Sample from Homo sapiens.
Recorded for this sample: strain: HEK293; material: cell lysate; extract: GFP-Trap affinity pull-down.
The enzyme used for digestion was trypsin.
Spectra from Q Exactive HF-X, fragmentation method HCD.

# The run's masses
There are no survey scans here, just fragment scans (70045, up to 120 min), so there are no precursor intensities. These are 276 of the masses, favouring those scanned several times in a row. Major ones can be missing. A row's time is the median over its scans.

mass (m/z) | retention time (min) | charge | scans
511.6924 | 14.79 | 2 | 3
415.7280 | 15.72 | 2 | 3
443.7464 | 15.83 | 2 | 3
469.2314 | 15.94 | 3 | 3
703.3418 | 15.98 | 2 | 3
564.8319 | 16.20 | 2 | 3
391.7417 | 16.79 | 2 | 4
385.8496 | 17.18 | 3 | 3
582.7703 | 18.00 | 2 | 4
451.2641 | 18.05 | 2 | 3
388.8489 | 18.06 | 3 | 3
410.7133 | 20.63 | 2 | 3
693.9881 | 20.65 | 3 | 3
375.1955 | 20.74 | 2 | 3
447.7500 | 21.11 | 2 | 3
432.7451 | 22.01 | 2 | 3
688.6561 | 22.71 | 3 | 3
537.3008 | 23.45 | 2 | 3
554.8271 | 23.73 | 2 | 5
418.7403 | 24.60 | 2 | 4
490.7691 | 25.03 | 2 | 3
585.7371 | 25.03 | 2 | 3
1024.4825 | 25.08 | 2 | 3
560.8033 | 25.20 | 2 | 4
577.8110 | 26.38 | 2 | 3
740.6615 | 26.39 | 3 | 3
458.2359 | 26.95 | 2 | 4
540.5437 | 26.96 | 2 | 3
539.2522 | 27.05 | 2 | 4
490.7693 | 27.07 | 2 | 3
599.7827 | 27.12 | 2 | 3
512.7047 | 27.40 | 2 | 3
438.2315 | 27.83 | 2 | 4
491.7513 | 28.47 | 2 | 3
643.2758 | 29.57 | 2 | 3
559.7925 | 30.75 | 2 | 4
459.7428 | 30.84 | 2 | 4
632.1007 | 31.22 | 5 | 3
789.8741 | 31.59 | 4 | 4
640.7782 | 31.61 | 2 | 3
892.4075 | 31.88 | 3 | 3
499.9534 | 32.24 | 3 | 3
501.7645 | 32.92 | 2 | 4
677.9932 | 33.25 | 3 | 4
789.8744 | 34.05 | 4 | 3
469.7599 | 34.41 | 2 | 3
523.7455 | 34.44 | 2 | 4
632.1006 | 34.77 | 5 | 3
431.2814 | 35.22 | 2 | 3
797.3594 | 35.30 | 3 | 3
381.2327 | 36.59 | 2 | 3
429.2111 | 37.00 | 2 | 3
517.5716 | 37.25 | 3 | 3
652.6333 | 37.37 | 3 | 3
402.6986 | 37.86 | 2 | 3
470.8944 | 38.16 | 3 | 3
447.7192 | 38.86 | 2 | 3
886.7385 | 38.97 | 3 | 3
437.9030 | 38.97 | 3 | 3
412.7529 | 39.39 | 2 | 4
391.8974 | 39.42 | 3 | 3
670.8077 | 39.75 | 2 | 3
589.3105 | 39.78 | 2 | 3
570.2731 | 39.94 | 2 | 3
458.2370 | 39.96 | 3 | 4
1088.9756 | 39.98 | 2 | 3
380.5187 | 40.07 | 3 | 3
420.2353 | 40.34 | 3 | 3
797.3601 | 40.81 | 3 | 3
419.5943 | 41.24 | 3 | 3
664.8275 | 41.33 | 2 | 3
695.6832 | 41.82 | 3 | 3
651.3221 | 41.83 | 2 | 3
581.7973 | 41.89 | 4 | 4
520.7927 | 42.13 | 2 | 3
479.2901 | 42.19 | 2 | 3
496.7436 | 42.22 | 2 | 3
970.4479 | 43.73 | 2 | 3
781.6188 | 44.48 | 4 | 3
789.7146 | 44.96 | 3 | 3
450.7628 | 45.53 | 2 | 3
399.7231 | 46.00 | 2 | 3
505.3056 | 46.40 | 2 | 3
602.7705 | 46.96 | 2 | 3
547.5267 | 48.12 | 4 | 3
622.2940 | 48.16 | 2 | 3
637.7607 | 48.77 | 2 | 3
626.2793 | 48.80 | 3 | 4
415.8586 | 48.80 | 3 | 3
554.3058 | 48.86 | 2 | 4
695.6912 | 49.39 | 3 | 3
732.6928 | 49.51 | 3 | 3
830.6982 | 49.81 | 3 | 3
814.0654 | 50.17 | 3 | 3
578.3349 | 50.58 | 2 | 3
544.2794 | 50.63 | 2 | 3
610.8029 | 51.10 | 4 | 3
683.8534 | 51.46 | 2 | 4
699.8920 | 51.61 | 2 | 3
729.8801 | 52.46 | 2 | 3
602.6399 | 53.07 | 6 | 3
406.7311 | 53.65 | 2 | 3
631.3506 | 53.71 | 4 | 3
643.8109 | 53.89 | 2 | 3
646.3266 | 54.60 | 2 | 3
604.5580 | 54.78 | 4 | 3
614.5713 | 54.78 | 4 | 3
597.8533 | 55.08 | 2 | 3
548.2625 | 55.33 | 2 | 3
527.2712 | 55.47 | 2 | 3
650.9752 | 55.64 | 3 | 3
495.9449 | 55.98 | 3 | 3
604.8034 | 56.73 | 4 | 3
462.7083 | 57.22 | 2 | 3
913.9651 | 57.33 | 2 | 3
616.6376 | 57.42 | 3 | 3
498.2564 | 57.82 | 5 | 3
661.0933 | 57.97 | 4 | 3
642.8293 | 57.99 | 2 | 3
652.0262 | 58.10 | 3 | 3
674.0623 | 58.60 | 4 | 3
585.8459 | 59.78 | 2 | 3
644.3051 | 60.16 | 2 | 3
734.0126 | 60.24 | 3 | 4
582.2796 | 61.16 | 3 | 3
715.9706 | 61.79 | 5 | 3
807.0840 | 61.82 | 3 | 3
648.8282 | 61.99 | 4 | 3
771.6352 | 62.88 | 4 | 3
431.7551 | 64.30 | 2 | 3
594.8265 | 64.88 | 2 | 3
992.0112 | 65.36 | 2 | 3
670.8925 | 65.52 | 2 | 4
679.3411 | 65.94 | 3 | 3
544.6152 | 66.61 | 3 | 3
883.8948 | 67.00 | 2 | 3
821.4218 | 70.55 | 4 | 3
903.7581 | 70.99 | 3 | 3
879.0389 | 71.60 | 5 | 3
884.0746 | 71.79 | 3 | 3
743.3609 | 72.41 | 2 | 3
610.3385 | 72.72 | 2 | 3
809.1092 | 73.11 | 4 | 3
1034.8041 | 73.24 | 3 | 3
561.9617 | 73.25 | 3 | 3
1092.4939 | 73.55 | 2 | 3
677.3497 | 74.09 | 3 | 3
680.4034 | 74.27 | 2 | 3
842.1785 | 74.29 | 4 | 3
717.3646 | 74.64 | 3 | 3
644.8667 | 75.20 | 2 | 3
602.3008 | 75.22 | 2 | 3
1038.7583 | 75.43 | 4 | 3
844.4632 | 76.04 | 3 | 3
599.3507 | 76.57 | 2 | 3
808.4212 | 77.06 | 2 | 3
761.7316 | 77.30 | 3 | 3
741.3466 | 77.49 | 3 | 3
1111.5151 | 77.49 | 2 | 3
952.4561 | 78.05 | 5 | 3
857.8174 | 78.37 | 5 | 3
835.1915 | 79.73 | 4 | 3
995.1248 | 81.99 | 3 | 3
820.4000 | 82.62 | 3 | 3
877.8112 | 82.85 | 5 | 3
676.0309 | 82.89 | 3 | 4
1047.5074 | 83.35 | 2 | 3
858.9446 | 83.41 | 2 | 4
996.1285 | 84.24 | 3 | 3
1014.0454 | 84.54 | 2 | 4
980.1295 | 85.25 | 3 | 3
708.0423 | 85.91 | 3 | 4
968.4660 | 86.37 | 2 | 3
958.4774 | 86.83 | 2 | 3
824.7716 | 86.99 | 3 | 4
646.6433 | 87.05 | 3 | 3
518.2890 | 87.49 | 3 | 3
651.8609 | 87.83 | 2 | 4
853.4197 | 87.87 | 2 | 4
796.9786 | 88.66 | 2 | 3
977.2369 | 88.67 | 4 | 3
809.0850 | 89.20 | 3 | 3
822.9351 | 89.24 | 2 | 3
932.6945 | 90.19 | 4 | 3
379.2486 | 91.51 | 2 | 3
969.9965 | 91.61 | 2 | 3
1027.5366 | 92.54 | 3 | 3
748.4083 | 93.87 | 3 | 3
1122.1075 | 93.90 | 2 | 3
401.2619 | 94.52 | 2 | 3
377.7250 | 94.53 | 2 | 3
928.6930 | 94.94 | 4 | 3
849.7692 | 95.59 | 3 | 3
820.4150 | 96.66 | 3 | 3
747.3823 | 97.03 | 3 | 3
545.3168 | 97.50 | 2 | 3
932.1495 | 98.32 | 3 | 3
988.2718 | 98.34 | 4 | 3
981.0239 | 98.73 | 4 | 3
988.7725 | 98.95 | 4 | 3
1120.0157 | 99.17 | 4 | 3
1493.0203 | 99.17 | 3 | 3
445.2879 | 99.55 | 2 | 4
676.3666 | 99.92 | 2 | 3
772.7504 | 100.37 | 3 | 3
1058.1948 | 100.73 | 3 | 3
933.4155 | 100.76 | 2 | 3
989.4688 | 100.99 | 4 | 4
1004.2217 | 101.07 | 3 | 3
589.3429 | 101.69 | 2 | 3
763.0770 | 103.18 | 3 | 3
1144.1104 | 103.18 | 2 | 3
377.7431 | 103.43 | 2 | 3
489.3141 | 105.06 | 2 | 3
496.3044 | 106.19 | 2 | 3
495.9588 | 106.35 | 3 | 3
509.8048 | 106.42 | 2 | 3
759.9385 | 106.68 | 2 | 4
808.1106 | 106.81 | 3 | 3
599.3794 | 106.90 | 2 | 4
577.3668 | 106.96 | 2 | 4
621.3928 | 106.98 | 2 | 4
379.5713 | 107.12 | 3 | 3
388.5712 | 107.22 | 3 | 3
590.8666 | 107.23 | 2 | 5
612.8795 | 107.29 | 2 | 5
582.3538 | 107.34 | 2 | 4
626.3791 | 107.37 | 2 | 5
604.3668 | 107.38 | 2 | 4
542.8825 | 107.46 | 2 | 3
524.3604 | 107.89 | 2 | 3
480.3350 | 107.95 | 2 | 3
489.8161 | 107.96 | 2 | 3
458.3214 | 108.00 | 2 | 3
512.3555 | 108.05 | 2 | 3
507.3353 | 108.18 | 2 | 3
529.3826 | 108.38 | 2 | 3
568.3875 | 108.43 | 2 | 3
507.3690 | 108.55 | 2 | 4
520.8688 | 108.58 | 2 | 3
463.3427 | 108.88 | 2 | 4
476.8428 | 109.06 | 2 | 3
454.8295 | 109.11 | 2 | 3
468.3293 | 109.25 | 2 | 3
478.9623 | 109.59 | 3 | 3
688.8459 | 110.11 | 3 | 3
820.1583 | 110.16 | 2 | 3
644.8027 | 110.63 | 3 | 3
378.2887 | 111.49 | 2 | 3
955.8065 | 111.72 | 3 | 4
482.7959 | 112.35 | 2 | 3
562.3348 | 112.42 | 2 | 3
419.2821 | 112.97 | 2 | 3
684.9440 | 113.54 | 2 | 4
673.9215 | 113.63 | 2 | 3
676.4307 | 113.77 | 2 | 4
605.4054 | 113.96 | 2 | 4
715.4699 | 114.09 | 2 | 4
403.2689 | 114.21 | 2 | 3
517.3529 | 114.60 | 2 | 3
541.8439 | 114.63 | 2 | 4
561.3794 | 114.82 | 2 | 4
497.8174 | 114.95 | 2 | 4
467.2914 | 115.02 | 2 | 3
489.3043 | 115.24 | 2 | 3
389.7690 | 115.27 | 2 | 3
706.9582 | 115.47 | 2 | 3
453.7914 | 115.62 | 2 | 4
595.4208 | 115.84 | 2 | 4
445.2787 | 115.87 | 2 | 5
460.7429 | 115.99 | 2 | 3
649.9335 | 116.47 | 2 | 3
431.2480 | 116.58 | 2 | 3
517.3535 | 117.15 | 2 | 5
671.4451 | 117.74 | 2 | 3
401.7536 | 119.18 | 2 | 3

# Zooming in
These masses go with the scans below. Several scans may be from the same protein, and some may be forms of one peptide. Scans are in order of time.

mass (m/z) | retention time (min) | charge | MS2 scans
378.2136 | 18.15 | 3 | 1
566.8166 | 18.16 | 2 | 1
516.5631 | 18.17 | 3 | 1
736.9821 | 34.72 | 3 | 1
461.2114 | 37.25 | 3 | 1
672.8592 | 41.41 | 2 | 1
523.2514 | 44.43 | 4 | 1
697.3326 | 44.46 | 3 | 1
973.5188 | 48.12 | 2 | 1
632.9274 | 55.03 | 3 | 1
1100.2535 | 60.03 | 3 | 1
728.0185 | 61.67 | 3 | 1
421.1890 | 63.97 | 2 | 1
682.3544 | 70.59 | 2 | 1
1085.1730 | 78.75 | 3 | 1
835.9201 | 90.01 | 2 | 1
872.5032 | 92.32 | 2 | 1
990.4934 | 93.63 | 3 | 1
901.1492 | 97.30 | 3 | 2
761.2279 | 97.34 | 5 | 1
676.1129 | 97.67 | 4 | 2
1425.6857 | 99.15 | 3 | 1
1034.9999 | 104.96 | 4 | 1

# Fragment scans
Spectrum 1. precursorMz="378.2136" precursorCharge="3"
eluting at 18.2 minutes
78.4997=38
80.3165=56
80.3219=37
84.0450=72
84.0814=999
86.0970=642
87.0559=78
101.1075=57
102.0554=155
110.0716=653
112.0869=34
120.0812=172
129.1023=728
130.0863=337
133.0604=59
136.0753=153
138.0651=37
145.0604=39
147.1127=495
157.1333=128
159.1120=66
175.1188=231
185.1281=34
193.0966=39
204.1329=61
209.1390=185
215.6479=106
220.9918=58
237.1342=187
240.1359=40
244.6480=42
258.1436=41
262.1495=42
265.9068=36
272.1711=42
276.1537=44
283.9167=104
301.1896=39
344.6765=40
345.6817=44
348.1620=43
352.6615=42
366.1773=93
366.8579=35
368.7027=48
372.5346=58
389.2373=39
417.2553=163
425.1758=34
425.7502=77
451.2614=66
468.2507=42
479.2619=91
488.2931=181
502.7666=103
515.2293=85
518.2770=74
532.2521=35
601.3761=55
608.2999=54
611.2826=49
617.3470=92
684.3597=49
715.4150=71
Peaks accounted for:
m/z 84.0814: imm. K-NH3
m/z 86.0970: imm. L/I
m/z 87.0559: imm. N
m/z 101.1075: a1
m/z 112.0869: imm. R-NH3
m/z 175.1188: y1
m/z 244.6480: y4^2
m/z 301.1896: y5^2
m/z 372.5346: precursor-NH3^3
m/z 417.2553: y3
m/z 451.2614: y8^2
m/z 488.2931: y4
m/z 502.7666: y9^2
m/z 515.2293: b5-NH3
m/z 532.2521: b5
m/z 601.3761: y5
m/z 715.4150: y6
Candidate peptides:
* KCSVNLANKR, probability 99%
From: Isoform 1 of Four and a half LIM domains protein 1 (FHL1, Q13642-1) (or a close relative)

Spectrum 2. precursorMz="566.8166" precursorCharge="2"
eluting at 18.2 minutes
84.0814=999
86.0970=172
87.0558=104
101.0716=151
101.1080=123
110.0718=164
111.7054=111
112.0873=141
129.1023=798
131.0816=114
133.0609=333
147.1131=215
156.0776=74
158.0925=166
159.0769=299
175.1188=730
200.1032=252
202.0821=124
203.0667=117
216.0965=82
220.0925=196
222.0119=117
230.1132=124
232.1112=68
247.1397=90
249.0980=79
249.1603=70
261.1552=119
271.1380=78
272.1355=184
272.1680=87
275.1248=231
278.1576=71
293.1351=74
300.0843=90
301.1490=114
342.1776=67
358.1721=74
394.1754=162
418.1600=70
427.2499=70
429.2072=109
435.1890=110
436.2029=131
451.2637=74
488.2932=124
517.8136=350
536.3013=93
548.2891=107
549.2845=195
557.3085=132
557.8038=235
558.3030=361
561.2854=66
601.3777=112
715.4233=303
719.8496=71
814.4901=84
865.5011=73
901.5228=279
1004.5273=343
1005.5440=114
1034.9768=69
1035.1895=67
Same neutral mass as scan 1, at another charge and at about the same time. Shared peaks include that scan's y1, y4, y5, y6 and y8^2.
Peaks accounted for:
m/z 84.0814: imm. K-NH3
m/z 86.0970: imm. L/I
m/z 87.0558: imm. N
m/z 101.1080: a1
m/z 112.0873: imm. R-NH3
m/z 158.0925: y1-NH3
m/z 175.1188: y1
m/z 232.1112: b2
m/z 301.1490: int(SVN)
m/z 451.2637: y8^2
m/z 488.2932: y4
m/z 558.3030: precursor-NH3^2
m/z 601.3777: y5
m/z 715.4233: y6
m/z 814.4901: y7
m/z 901.5228: y8
m/z 1004.5273: y9
Candidate peptides:
* KCSVNLANKR, probability 99%
From: Isoform 1 of Four and a half LIM domains protein 1 (FHL1, Q13642-1) (or a close relative)

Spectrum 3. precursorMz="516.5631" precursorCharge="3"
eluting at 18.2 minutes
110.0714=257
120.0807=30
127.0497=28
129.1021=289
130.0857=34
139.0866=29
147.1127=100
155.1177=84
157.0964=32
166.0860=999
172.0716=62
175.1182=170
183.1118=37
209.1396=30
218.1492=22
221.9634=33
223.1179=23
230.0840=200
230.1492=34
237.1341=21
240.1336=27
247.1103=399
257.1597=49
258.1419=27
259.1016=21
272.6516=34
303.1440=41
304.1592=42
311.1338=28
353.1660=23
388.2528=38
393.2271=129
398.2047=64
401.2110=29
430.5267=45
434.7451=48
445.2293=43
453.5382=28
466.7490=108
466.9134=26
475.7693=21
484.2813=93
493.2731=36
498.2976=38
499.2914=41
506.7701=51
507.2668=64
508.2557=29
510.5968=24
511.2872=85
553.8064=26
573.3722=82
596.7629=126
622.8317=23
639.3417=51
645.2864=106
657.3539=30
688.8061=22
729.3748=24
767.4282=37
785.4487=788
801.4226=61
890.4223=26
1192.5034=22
Peaks accounted for:
m/z 129.1021: y1-H2O
m/z 130.0857: y1-NH3
m/z 147.1127: y1
m/z 172.0716: b2
m/z 258.1419: y2-H2O
m/z 259.1016: b3
m/z 430.5267: y12^3
m/z 596.7629: y11^2
m/z 645.2864: y12^2
m/z 688.8061: y13^2
m/z 1192.5034: y11
Candidate peptides:
* GNSPPSSGEACREEK, probability 90%
From: N-alpha-acetyltransferase 10 (NAA10, P41227)

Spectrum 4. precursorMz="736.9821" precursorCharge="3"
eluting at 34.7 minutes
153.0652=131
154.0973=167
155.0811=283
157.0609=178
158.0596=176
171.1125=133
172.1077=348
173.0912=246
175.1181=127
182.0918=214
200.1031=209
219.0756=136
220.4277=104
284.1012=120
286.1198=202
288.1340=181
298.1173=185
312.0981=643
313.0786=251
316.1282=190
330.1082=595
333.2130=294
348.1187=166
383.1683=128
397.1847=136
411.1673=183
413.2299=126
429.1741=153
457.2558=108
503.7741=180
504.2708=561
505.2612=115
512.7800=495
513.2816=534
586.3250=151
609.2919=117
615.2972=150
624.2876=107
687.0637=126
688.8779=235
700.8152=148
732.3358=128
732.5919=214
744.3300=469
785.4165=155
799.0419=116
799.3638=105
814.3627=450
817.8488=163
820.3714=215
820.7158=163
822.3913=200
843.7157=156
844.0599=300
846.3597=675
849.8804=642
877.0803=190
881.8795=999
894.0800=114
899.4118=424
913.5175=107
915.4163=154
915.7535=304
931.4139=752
Peaks accounted for: none
Candidate peptides: none found

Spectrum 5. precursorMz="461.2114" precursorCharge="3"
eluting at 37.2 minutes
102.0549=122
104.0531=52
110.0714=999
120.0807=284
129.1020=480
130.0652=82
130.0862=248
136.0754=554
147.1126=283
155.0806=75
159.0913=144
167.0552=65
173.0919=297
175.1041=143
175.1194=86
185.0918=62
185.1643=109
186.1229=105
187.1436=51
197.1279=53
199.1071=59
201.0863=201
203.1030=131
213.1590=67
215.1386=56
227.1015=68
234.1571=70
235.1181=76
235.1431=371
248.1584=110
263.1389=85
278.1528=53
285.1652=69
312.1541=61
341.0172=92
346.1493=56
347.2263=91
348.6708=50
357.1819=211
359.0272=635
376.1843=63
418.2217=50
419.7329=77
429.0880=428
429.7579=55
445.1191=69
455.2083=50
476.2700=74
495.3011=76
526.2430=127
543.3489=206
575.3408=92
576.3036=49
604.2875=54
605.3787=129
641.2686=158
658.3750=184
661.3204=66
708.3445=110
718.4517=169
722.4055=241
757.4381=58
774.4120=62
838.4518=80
Peaks accounted for:
m/z 110.0714: imm. H
m/z 120.0807: imm. F
m/z 159.0913: imm. W
m/z 175.1194: y1
m/z 418.2217: b3
m/z 455.2083: precursor-H2O^3
m/z 526.2430: y4
m/z 576.3036: a4
m/z 604.2875: b4
m/z 641.2686: y5
Candidate peptides:
* NRFWHDTCFR, probability 95%
From: Isoform 1 of Four and a half LIM domains protein 1 (FHL1, Q13642-1) (or a close relative)

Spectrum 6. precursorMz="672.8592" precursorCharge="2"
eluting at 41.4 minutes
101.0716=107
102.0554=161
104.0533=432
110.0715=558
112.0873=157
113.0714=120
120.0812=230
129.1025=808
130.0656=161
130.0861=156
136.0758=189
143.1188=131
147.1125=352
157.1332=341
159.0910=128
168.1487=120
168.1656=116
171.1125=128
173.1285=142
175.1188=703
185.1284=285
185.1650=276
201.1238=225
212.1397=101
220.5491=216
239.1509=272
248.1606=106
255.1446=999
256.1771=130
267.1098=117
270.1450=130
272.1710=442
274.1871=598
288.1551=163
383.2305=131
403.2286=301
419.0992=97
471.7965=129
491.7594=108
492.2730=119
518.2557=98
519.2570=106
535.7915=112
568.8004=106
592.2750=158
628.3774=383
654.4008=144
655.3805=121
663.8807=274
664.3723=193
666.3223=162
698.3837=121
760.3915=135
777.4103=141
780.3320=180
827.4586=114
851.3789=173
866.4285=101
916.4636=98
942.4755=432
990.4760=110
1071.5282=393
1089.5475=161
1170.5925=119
Peaks accounted for:
m/z 102.0554: imm. E
m/z 112.0873: imm. R-NH3
m/z 175.1188: y1
m/z 239.1509: b2-NH3
m/z 256.1771: b2
m/z 274.1871: y2
m/z 403.2286: y3
m/z 518.2557: y4
m/z 760.3915: y6
m/z 827.4586: b7
m/z 942.4755: b8
m/z 990.4760: y8
m/z 1071.5282: b9
m/z 1089.5475: y9
m/z 1170.5925: b10
Candidate peptides:
* VRVTELEDEVR, probability 99%
From: WD repeat-containing protein 18 (WDR18, Q9BV38)

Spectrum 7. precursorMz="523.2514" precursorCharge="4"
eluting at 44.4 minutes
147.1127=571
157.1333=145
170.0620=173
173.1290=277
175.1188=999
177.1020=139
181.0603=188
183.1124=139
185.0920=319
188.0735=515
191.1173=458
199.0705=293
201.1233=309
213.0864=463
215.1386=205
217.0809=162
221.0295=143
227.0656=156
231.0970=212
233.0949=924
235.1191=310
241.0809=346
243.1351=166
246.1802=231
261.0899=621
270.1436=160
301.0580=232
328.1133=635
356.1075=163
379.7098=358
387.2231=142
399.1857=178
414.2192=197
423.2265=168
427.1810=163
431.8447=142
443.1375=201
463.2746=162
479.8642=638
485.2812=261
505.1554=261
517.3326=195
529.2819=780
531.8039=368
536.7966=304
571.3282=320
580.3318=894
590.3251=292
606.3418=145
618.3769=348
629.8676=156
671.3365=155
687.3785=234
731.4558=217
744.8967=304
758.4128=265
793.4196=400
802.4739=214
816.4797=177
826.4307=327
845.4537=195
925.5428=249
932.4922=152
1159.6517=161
Peaks accounted for:
m/z 147.1127: y1
m/z 233.0949: a2
m/z 246.1802: y2
m/z 261.0899: b2
m/z 328.1133: int(DPD)
m/z 387.2231: y11^3
m/z 427.1810: int(PDDV)
m/z 443.1375: int(DPDD)
m/z 463.2746: y9^2
m/z 505.1554: b4
m/z 517.3326: y5
m/z 529.2819: y15^3
m/z 531.8039: y10^2
m/z 571.3282: y11-H2O^2
m/z 580.3318: y11^2
m/z 618.3769: y6
m/z 629.8676: y12^2
m/z 687.3785: y13^2
m/z 731.4558: y7
m/z 744.8967: y14^2
m/z 793.4196: y15^2
m/z 925.5428: y9
m/z 1159.6517: y11
Candidate peptides:
* MEEDPDDVPHGHITSLAVK, probability 99%
From: N-alpha-acetyltransferase 10 (NAA10, P41227)

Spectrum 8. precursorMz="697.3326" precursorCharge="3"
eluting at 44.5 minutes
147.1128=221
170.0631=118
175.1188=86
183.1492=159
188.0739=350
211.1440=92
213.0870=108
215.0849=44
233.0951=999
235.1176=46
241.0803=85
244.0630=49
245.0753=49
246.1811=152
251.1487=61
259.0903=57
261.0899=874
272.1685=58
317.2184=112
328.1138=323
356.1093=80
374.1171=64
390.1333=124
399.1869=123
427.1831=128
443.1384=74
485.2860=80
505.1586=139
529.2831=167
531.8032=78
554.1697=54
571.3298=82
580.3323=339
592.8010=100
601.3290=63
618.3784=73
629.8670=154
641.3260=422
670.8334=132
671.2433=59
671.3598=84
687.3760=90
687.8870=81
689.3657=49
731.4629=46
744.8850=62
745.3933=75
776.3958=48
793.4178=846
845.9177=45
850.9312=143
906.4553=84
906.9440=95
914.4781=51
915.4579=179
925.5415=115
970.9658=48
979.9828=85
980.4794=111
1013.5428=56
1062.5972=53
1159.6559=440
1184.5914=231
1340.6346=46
The same neutral mass as scan 7, at another charge and at about the same time. The peaks in common include that scan's y9, y10^2, y11, y11^2, y12^2, y13^2, y14^2 and y15^2.
Peaks accounted for:
m/z 147.1128: y1
m/z 213.0870: int(DP)
m/z 233.0951: a2
m/z 235.1176: int(PH)
m/z 241.0803: int(EE-H2O)
m/z 245.0753: int(ED)
m/z 246.1811: y2
m/z 251.1487: int(HI)
m/z 259.0903: int(EE)
m/z 261.0899: b2
m/z 317.2184: y3
m/z 328.1138: int(DPD)
m/z 356.1093: int(EED-H2O)
m/z 374.1171: int(EED)
m/z 390.1333: b3
m/z 427.1831: int(PDDV)
m/z 443.1384: int(DPDD)
m/z 505.1586: b4
m/z 531.8032: y10^2
m/z 571.3298: y11-H2O^2
m/z 580.3323: y11^2
m/z 618.3784: y6
m/z 629.8670: y12^2
m/z 687.3760: y13^2
m/z 731.4629: y7
m/z 744.8850: y14^2
m/z 745.3933: y14^2 M+1
m/z 793.4178: y15^2
m/z 850.9312: y16^2
m/z 906.4553: y17-H2O^2
m/z 906.9440: y17-NH3^2
m/z 915.4579: y17^2
m/z 925.5415: y9
m/z 970.9658: y18-H2O^2
m/z 979.9828: y18^2
m/z 980.4794: y18^2 M+1
m/z 1062.5972: y10
m/z 1159.6559: y11
Candidate peptides:
* MEEDPDDVPHGHITSLAVK, probability 99%
From: N-alpha-acetyltransferase 10 (NAA10, P41227)

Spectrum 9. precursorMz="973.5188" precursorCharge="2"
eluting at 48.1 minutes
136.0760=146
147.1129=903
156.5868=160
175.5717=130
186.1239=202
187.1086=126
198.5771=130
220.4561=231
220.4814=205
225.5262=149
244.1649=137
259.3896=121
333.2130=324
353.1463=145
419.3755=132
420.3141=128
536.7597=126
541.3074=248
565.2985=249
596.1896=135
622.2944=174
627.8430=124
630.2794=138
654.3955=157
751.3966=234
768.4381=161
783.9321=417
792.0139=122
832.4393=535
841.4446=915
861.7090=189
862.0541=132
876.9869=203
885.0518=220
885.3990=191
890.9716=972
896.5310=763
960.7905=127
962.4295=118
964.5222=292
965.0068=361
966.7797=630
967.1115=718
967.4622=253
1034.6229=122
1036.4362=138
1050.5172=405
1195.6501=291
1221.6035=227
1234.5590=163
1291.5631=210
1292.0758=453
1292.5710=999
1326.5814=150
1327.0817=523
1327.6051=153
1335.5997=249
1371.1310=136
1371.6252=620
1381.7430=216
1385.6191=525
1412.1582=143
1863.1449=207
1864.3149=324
Peaks accounted for:
m/z 541.3074: b5
m/z 565.2985: y5
m/z 654.3955: b6
m/z 751.3966: y7
m/z 768.4381: b7
m/z 783.9321: b15^2
m/z 832.4393: b16-H2O^2
m/z 841.4446: b16^2
m/z 890.9716: b17^2
m/z 896.5310: b8
m/z 964.5222: precursor-H2O^2
m/z 965.0068: precursor-NH3^2
m/z 1050.5172: y10
m/z 1195.6501: b11
m/z 1381.7430: b13
Candidate peptides:
* GVRVELNKPSDSVGKDVF, probability 99%
From: Egl nine homolog 1 (EGLN1, Q9GZT9)

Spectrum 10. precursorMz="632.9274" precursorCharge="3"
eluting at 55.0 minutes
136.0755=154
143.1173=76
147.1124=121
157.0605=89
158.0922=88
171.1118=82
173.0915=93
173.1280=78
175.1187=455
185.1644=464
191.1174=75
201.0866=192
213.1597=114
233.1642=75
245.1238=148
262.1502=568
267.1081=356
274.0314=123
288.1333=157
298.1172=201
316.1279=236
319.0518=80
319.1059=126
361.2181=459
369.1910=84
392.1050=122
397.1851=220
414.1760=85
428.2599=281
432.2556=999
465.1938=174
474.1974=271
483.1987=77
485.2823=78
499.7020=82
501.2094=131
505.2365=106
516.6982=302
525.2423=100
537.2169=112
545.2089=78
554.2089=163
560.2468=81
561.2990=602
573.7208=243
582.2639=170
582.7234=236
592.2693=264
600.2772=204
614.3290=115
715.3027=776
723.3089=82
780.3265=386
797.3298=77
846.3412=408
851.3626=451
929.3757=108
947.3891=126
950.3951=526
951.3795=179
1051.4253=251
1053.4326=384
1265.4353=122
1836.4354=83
Peaks accounted for:
m/z 143.1173: int(AV-CO)
m/z 158.0922: y1-NH3
m/z 171.1118: int(AV)
m/z 173.0915: int(AE-CO)
m/z 175.1187: y1
m/z 201.0866: int(AE)
m/z 245.1238: y2-NH3
m/z 262.1502: y2
m/z 267.1081: b2
m/z 361.2181: y3
m/z 414.1760: b3
m/z 432.2556: y4
m/z 483.1987: b4-H2O
m/z 501.2094: b4
m/z 561.2990: y5
m/z 582.2639: b5-H2O
m/z 600.2772: b5
m/z 614.3290: y6-H2O
m/z 715.3027: b6
m/z 1265.4353: b12
Candidate peptides:
* HEFSVDM(+15.99)T(-18.01)CGGCAEAVSR, probability 75%
From: Copper transport protein ATOX1 (ATOX1, O00244), if the peptide is right

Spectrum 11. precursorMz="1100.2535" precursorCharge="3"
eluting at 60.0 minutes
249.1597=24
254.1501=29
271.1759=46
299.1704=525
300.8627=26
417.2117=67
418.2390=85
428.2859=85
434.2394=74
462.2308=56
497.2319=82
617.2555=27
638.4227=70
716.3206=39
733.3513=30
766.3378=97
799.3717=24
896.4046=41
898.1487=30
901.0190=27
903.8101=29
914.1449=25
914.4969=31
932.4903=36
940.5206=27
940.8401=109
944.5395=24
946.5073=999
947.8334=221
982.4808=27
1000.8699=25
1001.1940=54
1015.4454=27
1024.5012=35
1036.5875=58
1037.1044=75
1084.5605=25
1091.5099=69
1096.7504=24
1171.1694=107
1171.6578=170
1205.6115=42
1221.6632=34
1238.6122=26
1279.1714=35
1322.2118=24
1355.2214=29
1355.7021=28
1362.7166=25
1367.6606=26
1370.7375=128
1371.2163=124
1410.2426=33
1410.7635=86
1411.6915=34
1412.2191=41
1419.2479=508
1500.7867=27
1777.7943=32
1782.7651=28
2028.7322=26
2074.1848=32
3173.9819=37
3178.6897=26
Peaks accounted for:
m/z 271.1759: a3
m/z 299.1704: b3
m/z 428.2859: y4
m/z 434.2394: a4
m/z 462.2308: b4
m/z 497.2319: int(PPSNT)
m/z 638.4227: y6
m/z 901.0190: y18^2
m/z 944.5395: y19^2
m/z 1000.8699: y30^3
m/z 1036.5875: y21^2
m/z 1171.1694: y24^2
m/z 1221.6632: y25^2
m/z 1322.2118: y27^2
m/z 1370.7375: y28^2
m/z 1410.2426: y29-H2O^2
m/z 1410.7635: y29-NH3^2
m/z 1411.6915: b14
m/z 1419.2479: y29^2
m/z 1500.7867: y30^2
Candidate peptides:
* ANLYPPSNTPGDALSPGGGLRPNGQTKPLPALK, probability 90%
From: Egl nine homolog 1 (EGLN1, Q9GZT9)

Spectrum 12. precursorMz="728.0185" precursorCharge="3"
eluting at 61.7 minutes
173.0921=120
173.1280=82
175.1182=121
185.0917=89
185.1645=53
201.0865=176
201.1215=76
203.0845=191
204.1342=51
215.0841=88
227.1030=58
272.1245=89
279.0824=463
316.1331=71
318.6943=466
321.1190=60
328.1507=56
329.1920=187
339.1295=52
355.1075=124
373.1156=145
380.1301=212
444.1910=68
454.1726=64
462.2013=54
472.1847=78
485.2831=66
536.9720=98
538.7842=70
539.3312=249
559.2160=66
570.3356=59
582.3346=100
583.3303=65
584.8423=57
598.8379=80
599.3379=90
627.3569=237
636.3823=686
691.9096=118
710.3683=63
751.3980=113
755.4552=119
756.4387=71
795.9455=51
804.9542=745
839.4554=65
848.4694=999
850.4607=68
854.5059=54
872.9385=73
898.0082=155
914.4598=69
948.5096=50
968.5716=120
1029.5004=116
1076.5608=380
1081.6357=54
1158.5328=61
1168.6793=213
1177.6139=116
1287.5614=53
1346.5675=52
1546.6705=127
Peaks accounted for:
m/z 173.0921: a2
m/z 175.1182: y1
m/z 201.0865: b2
m/z 272.1245: b3
m/z 318.6943: y6^2
m/z 329.1920: y3
m/z 539.3312: y5
m/z 636.3823: y6
m/z 751.3980: y7
m/z 914.4598: b8
m/z 1029.5004: b9
m/z 1158.5328: b10
m/z 1546.6705: b14
Candidate peptides:
* AEALMRELDEEGSDPPLPGR, probability 99%
From: Protein cholesin (CHLSN, Q9BRJ6)
Likely co-fragmented peptide: M(+15.99)MTPEVLAEAYGK (2+), giving y2 204.1342, b2 279.0824, b3 380.1301, y8 850.4607, y10 1076.5608, y11 1177.6139

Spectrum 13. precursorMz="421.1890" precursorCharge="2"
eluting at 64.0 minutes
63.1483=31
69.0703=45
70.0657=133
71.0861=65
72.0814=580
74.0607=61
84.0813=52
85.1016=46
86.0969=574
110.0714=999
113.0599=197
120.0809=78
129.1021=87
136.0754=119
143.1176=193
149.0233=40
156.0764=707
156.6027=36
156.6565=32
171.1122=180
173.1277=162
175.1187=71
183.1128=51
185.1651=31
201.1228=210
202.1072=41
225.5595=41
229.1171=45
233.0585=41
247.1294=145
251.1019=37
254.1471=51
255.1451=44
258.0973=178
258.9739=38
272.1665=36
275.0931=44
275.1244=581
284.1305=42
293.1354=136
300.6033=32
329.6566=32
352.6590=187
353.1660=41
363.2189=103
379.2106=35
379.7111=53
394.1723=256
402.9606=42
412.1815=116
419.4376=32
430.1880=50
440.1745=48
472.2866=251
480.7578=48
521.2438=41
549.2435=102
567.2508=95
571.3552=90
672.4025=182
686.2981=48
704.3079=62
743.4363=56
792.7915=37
Peaks accounted for:
m/z 86.0969: imm. L/I
m/z 173.1277: a2
m/z 175.1187: y1
m/z 183.1128: b2-H2O
m/z 201.1228: b2
m/z 412.1815: precursor-H2O^2
Candidate peptides:
* SILCCM(+15.99)R, probability 75%
From: Adenosine deaminase (ADA, P00813), if the peptide is right
Likely co-fragmented peptide: VATVSLPR (2+), giving b2 171.1122, y4 472.2866, y5 571.3552, y6 672.4025, y7 743.4363

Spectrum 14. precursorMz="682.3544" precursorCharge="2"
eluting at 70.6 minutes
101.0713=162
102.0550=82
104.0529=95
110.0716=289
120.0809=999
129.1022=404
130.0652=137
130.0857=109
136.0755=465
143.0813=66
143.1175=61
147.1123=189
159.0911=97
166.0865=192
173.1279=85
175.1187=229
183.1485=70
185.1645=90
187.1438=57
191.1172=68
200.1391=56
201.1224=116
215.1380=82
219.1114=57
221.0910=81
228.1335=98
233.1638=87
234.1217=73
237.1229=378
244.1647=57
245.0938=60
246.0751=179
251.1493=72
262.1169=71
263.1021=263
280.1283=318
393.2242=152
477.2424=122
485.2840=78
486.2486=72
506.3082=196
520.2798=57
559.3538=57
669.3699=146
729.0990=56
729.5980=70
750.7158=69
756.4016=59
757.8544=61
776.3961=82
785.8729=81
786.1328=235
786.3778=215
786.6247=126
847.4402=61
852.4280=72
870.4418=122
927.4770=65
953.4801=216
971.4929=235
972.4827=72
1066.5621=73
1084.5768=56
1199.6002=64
Peaks accounted for:
m/z 110.0716: imm. H
m/z 120.0809: imm. F
m/z 136.0755: imm. Y
m/z 143.0813: b2
m/z 166.0865: y1
m/z 187.1438: int(TL-CO)
m/z 200.1391: int(LN-CO)
m/z 215.1380: int(TL)
m/z 228.1335: int(LN)
m/z 251.1493: int(LH)
m/z 262.1169: y2-H2O
m/z 263.1021: y2-NH3
m/z 280.1283: y2
m/z 393.2242: b4
m/z 486.2486: b9^2
m/z 506.3082: b5
m/z 669.3699: b6
m/z 756.4016: b7
m/z 852.4280: b8-H2O
m/z 870.4418: b8
m/z 953.4801: b9-H2O
m/z 971.4929: b9
m/z 1066.5621: b10-H2O
m/z 1084.5768: b10
Candidate peptides:
* AALHLYSNTLNF, probability 99%
From: N-alpha-acetyltransferase 10 (NAA10, P41227)

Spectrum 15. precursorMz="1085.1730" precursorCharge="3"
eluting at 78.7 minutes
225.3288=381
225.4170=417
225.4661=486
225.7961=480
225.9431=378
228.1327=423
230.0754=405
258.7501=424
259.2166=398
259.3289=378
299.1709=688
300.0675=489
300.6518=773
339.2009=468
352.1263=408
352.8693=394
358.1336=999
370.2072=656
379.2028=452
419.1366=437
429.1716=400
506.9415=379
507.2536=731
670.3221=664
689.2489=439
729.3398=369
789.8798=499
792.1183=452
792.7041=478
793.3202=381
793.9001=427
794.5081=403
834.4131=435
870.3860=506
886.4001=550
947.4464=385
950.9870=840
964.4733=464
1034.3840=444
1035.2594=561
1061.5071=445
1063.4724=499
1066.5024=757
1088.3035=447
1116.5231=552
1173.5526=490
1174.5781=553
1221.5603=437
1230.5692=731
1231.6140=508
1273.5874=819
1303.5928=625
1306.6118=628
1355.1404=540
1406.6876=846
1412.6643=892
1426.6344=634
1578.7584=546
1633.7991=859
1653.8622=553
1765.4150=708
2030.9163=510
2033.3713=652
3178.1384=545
Peaks accounted for:
m/z 230.0754: b2
m/z 358.1336: b3
m/z 379.2028: y3
m/z 429.1716: b4
m/z 507.2536: y4
m/z 670.3221: y5
m/z 689.2489: b6-NH3
m/z 793.3202: b7
m/z 886.4001: y7
m/z 950.9870: y16^2
m/z 1116.5231: y19^2
m/z 1173.5526: y20^2
m/z 1174.5781: b21-H2O^2
m/z 1355.1404: y23^2
m/z 1412.6643: y12-H2O
Candidate peptides:
* NDQANYSLNTDDPLIFKSTLDTDYQMTK as its M+2 isotope, probability 85%
From: Adenosine deaminase (ADA, P00813)

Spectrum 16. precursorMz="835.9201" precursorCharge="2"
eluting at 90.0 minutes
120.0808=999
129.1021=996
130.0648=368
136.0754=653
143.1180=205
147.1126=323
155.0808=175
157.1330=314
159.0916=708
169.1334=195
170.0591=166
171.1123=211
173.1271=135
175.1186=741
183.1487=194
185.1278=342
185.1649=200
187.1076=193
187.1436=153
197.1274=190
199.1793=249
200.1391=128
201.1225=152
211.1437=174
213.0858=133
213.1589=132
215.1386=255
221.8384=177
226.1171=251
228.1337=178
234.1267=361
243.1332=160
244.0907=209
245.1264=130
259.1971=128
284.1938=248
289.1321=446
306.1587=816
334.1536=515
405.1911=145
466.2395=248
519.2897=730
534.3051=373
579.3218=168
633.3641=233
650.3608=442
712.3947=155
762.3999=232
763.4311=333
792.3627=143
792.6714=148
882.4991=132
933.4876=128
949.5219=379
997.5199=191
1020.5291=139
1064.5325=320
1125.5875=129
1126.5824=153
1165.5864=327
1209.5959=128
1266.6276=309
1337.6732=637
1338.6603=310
Peaks accounted for:
m/z 120.0808: imm. F
m/z 136.0754: imm. Y
m/z 157.1330: int(IA-CO)
m/z 159.0916: imm. W
m/z 175.1186: y1
m/z 185.1278: int(IA)
m/z 306.1587: a2
m/z 334.1536: b2
m/z 405.1911: b3
m/z 466.2395: y3
m/z 579.3218: y4
m/z 650.3608: y5
m/z 763.4311: y6
m/z 949.5219: y7
m/z 1064.5325: y8
m/z 1165.5864: y9
m/z 1266.6276: y10
m/z 1337.6732: y11
Candidate peptides:
* WFATTDWIAIYQR, probability 99%
From: cAMP-dependent protein kinase catalytic subunit alpha (PRKACA, P17612) (or a close relative)

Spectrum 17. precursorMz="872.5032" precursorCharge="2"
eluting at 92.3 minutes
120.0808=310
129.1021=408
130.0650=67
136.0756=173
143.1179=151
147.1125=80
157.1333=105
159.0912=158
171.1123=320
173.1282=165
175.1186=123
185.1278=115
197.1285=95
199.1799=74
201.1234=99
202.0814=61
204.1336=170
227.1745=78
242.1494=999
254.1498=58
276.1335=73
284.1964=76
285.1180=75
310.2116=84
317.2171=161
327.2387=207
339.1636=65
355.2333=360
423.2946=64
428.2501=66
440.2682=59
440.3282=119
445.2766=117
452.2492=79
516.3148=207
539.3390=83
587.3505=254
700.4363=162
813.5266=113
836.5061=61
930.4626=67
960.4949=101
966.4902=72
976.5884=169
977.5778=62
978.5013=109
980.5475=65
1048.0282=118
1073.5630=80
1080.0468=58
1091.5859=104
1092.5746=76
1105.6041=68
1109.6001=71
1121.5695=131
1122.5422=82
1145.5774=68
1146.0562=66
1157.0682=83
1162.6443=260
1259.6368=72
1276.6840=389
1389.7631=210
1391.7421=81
Peaks accounted for:
m/z 129.1021: y1-H2O
m/z 136.0756: imm. Y
m/z 143.1179: a2
m/z 147.1125: y1
m/z 157.1333: int(LA-CO)
m/z 171.1123: b2
m/z 185.1278: int(LA)
m/z 199.1799: int(LL-CO)
m/z 204.1336: y2
m/z 227.1745: int(LL)
m/z 242.1494: b3
m/z 317.2171: y3
m/z 327.2387: a4
m/z 355.2333: b4
m/z 428.2501: y4-NH3
m/z 445.2766: y4
m/z 516.3148: y5
m/z 587.3505: y6
m/z 700.4363: y7
m/z 813.5266: y8
m/z 976.5884: y9
m/z 1162.6443: y11
m/z 1276.6840: y12
m/z 1389.7631: y13
Candidate peptides:
* GLALLNGEYLLAAQLGK, probability 99%
From: WD repeat-containing protein 18 (WDR18, Q9BV38)

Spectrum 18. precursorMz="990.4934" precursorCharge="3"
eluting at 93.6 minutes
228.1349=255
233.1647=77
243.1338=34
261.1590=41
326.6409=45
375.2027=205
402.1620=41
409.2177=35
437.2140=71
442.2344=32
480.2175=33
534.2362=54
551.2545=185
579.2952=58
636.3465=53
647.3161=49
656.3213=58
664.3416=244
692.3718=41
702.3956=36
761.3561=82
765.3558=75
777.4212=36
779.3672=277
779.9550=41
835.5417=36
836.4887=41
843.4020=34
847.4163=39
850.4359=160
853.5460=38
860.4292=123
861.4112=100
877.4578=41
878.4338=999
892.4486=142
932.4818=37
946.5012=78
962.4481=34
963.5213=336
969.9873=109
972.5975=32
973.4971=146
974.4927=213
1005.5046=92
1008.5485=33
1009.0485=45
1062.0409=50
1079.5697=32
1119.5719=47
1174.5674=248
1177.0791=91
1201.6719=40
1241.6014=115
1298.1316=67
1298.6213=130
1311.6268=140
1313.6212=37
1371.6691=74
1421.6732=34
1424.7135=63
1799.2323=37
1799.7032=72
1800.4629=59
Peaks accounted for:
m/z 228.1349: b2
m/z 375.2027: b3
m/z 647.3161: y12-H2O^2
m/z 656.3213: y12^2
m/z 969.9873: y17^2
m/z 1005.5046: y18^2
m/z 1062.0409: y19^2
m/z 1119.5719: y20^2
m/z 1174.5674: y11
m/z 1177.0791: y21^2
m/z 1241.6014: y22^2
m/z 1298.1316: y23^2
m/z 1311.6268: y12
m/z 1371.6691: y24^2
m/z 1424.7135: y13
Candidate peptides:
* NIFLEDDLAWQSLIHPDSSNTPLSTR, probability 90%
From: 1-phosphatidylinositol 3-phosphate 5-kinase (PIKFYVE, Q9Y2I7)

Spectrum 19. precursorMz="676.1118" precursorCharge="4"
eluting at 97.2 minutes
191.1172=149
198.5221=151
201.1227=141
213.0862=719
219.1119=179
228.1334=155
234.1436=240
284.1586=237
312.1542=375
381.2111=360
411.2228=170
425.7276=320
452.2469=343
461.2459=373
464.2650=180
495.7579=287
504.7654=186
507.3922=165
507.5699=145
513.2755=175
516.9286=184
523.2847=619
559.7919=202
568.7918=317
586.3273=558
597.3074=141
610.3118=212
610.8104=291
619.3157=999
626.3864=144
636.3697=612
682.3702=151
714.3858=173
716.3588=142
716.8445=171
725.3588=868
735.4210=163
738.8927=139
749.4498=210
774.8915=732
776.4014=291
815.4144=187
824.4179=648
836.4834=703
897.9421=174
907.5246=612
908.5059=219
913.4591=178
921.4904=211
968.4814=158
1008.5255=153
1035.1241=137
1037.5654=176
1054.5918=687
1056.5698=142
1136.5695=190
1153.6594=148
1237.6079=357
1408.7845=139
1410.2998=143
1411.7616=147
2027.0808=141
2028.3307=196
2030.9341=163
Peaks accounted for:
m/z 191.1172: int(FA-CO)
m/z 201.1227: int(SI)
m/z 213.0862: int(PD)
m/z 219.1119: int(FA)
m/z 234.1436: y2
m/z 284.1586: b8^3
m/z 312.1542: int(PDV)
m/z 381.2111: y3
m/z 411.2228: int(PDVV)
m/z 425.7276: b8^2
m/z 452.2469: y4
m/z 461.2459: b9^2
m/z 464.2650: b4
m/z 495.7579: b10-H2O^2
m/z 504.7654: b10^2
m/z 516.9286: b15^3
m/z 523.2847: y5
m/z 559.7919: b11-H2O^2
m/z 568.7918: b11^2
m/z 610.3118: b12-H2O^2
m/z 610.8104: b12-NH3^2
m/z 619.3157: b12^2
m/z 636.3697: y6
m/z 716.3588: b14-H2O^2
m/z 716.8445: b14-NH3^2
m/z 725.3588: b14^2
m/z 735.4210: b7
m/z 749.4498: y7
m/z 774.8915: b15^2
m/z 815.4144: b16-H2O^2
m/z 824.4179: b16^2
m/z 836.4834: y8
m/z 907.5246: y9
m/z 921.4904: b9
m/z 968.4814: b19-NH3^2
m/z 1008.5255: b10
m/z 1037.5654: y10-NH3
m/z 1054.5918: y10
m/z 1136.5695: b11
m/z 1153.6594: y11
m/z 1237.6079: b12
Candidate peptides:
* RGIHSAIDASQTPDVVFASILAAFSK, probability 99%
From: Adenylate kinase 2, mitochondrial (AK2, P54819)

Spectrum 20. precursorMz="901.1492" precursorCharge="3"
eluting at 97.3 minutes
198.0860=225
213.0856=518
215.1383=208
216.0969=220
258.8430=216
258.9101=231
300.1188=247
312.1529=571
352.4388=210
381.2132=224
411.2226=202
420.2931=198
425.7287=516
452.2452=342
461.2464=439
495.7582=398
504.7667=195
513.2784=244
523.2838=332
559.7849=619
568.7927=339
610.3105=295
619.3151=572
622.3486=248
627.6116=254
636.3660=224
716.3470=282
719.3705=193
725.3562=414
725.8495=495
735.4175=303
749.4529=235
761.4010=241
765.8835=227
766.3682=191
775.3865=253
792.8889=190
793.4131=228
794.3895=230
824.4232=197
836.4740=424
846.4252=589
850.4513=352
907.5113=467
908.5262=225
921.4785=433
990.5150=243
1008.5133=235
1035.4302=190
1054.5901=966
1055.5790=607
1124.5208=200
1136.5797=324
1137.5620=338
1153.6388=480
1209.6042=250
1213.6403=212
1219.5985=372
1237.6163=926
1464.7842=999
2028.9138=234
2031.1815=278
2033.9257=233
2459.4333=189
Same neutral mass as scan 19, in a different charge state and at about the same time. The peaks in common include that scan's y4, y5, y6, y7, y8, y9, y10 and y11.
Peaks accounted for:
m/z 198.0860: int(SQ-H2O)
m/z 213.0856: int(PD)
m/z 216.0969: int(SQ)
m/z 312.1529: int(PDV)
m/z 381.2132: y3
m/z 411.2226: int(PDVV)
m/z 425.7287: b8^2
m/z 452.2452: y4
m/z 461.2464: b9^2
m/z 495.7582: b10-H2O^2
m/z 504.7667: b10^2
m/z 523.2838: y5
m/z 559.7849: b11-H2O^2
m/z 568.7927: b11^2
m/z 610.3105: b12-H2O^2
m/z 619.3151: b12^2
m/z 622.3486: b6
m/z 636.3660: y6
m/z 716.3470: b14-H2O^2
m/z 725.3562: b14^2
m/z 735.4175: b7
m/z 749.4529: y7
m/z 765.8835: b15-H2O^2
m/z 766.3682: b15-NH3^2
m/z 824.4232: b16^2
m/z 836.4740: y8
m/z 850.4513: b8
m/z 907.5113: y9
m/z 921.4785: b9
m/z 990.5150: b10-H2O
m/z 1008.5133: b10
m/z 1054.5901: y10
m/z 1136.5797: b11
m/z 1153.6388: y11
m/z 1219.5985: b12-H2O
m/z 1237.6163: b12
m/z 1464.7842: y14
Candidate peptides:
* RGIHSAIDASQTPDVVFASILAAFSK, probability 99%
From: Adenylate kinase 2, mitochondrial (AK2, P54819)

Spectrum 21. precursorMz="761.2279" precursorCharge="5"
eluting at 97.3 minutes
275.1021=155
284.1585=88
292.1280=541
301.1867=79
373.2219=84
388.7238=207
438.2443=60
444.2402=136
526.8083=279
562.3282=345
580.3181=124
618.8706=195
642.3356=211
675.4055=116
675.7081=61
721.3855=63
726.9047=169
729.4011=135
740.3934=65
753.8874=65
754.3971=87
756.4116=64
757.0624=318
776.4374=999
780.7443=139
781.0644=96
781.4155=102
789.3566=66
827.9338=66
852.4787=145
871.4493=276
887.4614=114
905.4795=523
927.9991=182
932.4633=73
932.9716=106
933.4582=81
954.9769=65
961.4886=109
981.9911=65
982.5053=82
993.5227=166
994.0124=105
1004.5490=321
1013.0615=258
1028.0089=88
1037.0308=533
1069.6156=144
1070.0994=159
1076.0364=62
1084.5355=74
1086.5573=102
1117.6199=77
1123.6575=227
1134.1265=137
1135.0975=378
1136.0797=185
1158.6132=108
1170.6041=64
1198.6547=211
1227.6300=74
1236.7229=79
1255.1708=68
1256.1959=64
Peaks accounted for:
m/z 284.1585: int(PVS)
m/z 526.8083: b11^2
m/z 562.3282: b12^2
m/z 618.8706: b13^2
m/z 642.3356: y5
m/z 675.4055: b14^2
m/z 726.9047: y12^2
m/z 757.0624: y20^3
m/z 780.7443: y21^3
m/z 827.9338: y14^2
m/z 852.4787: y7
m/z 871.4493: y15^2
m/z 927.9991: y16^2
m/z 993.5227: y17^2
m/z 1028.0089: y18-H2O^2
m/z 1037.0308: y18^2
m/z 1086.5573: y19^2
m/z 1123.6575: b12
m/z 1135.0975: y20^2
m/z 1170.6041: y21^2
m/z 1236.7229: b13
Candidate peptides:
* TVALKGPVTNAAILLAPVSMLSSDFRPSLPLPHFNK, probability 90%
From: WD repeat-containing protein 18 (WDR18, Q9BV38)

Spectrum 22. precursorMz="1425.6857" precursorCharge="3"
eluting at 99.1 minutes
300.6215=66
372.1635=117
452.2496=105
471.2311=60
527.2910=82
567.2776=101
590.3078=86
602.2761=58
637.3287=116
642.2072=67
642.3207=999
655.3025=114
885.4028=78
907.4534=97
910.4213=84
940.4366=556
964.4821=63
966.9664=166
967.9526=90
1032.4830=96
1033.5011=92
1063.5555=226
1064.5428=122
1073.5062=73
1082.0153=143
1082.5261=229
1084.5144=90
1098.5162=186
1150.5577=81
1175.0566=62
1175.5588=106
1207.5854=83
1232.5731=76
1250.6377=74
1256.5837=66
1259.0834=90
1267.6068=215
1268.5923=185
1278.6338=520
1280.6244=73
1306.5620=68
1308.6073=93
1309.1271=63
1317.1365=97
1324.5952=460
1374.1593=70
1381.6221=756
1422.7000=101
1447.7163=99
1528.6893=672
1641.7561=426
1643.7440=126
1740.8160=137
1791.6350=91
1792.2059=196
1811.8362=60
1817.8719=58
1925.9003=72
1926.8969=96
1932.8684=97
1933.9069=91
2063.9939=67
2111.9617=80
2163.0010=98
Peaks accounted for:
m/z 372.1635: int(WNA)
m/z 452.2496: y4
m/z 471.2311: int(VWNA)
m/z 527.2910: b4
m/z 567.2776: y5
m/z 642.3207: b5
m/z 655.3025: int(PSENNI)
m/z 907.4534: b8
m/z 910.4213: b18^2
m/z 940.4366: y8
m/z 964.4821: b9
m/z 966.9664: b19^2
m/z 1032.4830: b20^2
m/z 1063.5555: b10
m/z 1073.5062: b21-NH3^2
m/z 1082.0153: b21^2
m/z 1082.5261: b21^2 M+1
m/z 1098.5162: y10
m/z 1175.0566: b22^2
m/z 1175.5588: b22^2 M+1
m/z 1207.5854: b12
m/z 1250.6377: a13
m/z 1259.0834: b24-NH3^2
m/z 1267.6068: b24^2
m/z 1278.6338: b13
m/z 1308.6073: b25-NH3^2
m/z 1317.1365: b25^2
m/z 1324.5952: y12
m/z 1381.6221: y13
m/z 1528.6893: y14
m/z 1641.7561: y15
m/z 1740.8160: y16
m/z 1925.9003: y18
m/z 1926.8969: y18 M+1
m/z 2063.9939: b20
Candidate peptides:
* RLQEDPPAGVSGAPSENNIMVWNAVIFGPEGTPFEDGTFK as its M+1 isotope, probability 80%
* RLQEDPPAGVSGAPSENNIMVWN(+0.98)AVIFGPEGTPFEDGTFK, probability 5%
Deamidation and a 13C precursor both add about 1 Da.
From: Ubiquitin-conjugating enzyme E2 A (UBE2A, P49459)

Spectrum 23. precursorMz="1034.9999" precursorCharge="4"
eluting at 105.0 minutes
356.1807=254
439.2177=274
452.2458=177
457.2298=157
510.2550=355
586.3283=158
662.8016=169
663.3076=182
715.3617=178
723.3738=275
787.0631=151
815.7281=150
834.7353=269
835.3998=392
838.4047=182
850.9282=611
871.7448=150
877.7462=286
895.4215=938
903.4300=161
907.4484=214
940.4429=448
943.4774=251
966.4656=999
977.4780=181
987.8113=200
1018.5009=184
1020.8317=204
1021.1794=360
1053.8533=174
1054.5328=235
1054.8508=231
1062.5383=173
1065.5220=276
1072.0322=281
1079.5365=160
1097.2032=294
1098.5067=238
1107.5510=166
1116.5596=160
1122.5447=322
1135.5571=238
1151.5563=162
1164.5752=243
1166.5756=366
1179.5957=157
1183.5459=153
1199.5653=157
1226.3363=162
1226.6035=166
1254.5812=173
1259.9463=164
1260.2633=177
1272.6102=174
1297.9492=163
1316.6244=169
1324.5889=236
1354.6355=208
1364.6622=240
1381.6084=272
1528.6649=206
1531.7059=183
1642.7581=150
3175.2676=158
Peaks accounted for:
m/z 452.2458: y4
m/z 662.8016: y12^2
m/z 663.3076: b6-NH3
m/z 907.4484: b9
m/z 940.4429: y8
m/z 1098.5067: y10
m/z 1122.5447: b12
m/z 1324.5889: y12
m/z 1381.6084: y13
m/z 1528.6649: y14
m/z 1531.7059: b16-H2O
Candidate peptides:
* LQEDPPAGVSGAPSENNIM(+15.99)VWNAVIFGPEGTPFEDGTFK as its M+3 isotope, probability 50%
From: Ubiquitin-conjugating enzyme E2 A (UBE2A, P49459), if the peptide is right

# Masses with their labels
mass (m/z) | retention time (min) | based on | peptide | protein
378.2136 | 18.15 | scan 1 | KCSVNLANKR | FHL1 (or a close relative)
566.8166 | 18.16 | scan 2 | KCSVNLANKR | FHL1 (or a close relative)
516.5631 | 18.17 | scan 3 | GNSPPSSGEACREEK | NAA10
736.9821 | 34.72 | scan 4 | unassigned | -
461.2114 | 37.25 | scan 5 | NRFWHDTCFR | FHL1 (or a close relative)
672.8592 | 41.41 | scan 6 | VRVTELEDEVR | WDR18
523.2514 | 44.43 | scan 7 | MEEDPDDVPHGHITSLAVK | NAA10
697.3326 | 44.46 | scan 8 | MEEDPDDVPHGHITSLAVK | NAA10
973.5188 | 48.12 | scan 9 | GVRVELNKPSDSVGKDVF | EGLN1
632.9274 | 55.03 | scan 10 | HEFSVDM(+15.99)T(-18.01)CGGCAEAVSR (uncertain) | ATOX1, if the peptide is right
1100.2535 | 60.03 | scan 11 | ANLYPPSNTPGDALSPGGGLRPNGQTKPLPALK | EGLN1
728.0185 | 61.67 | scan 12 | AEALMRELDEEGSDPPLPGR | CHLSN
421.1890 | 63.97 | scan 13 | SILCCM(+15.99)R (uncertain) | ADA, if the peptide is right
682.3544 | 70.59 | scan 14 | AALHLYSNTLNF | NAA10
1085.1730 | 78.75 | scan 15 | NDQANYSLNTDDPLIFKSTLDTDYQMTK as its M+2 isotope | ADA
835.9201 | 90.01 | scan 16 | WFATTDWIAIYQR | PRKACA (or a close relative)
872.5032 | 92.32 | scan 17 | GLALLNGEYLLAAQLGK | WDR18
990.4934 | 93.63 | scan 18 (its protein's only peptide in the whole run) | NIFLEDDLAWQSLIHPDSSNTPLSTR | PIKFYVE (rests on one peptide)
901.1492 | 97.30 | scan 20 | RGIHSAIDASQTPDVVFASILAAFSK | AK2
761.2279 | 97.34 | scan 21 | TVALKGPVTNAAILLAPVSMLSSDFRPSLPLPHFNK | WDR18
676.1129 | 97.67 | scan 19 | RGIHSAIDASQTPDVVFASILAAFSK | AK2
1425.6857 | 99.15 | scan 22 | RLQEDPPAGVSGAPSENNIMVWNAVIFGPEGTPFEDGTFK as its M+1 isotope (uncertain) | UBE2A
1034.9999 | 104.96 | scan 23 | LQEDPPAGVSGAPSENNIM(+15.99)VWNAVIFGPEGTPFEDGTFK as its M+3 isotope (uncertain) | UBE2A, if the peptide is right

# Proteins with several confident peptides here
- Scans 1, 2 and 5: 2 peptides of Isoform 1 of Four and a half LIM domains protein 1 (FHL1, Q13642-1). These scans cover residues 58-67 and 254-263 of its 280 residues. Each could also come from a close relative.
- Scans 3, 7, 8 and 14: 3 peptides of N-alpha-acetyltransferase 10 (NAA10, P41227). These scans cover residues 60-78, 117-128 and 184-198 of its 235 residues.
- Scans 6, 17 and 21: 3 peptides of WD repeat-containing protein 18 (WDR18, Q9BV38). These scans cover residues 43-59, 306-341 and 400-410 of its 432 residues.
- Scans 9 and 11: 2 peptides of Egl nine homolog 1 (EGLN1, Q9GZT9). These scans cover residues 160-192 and 409-426 of its 426 residues.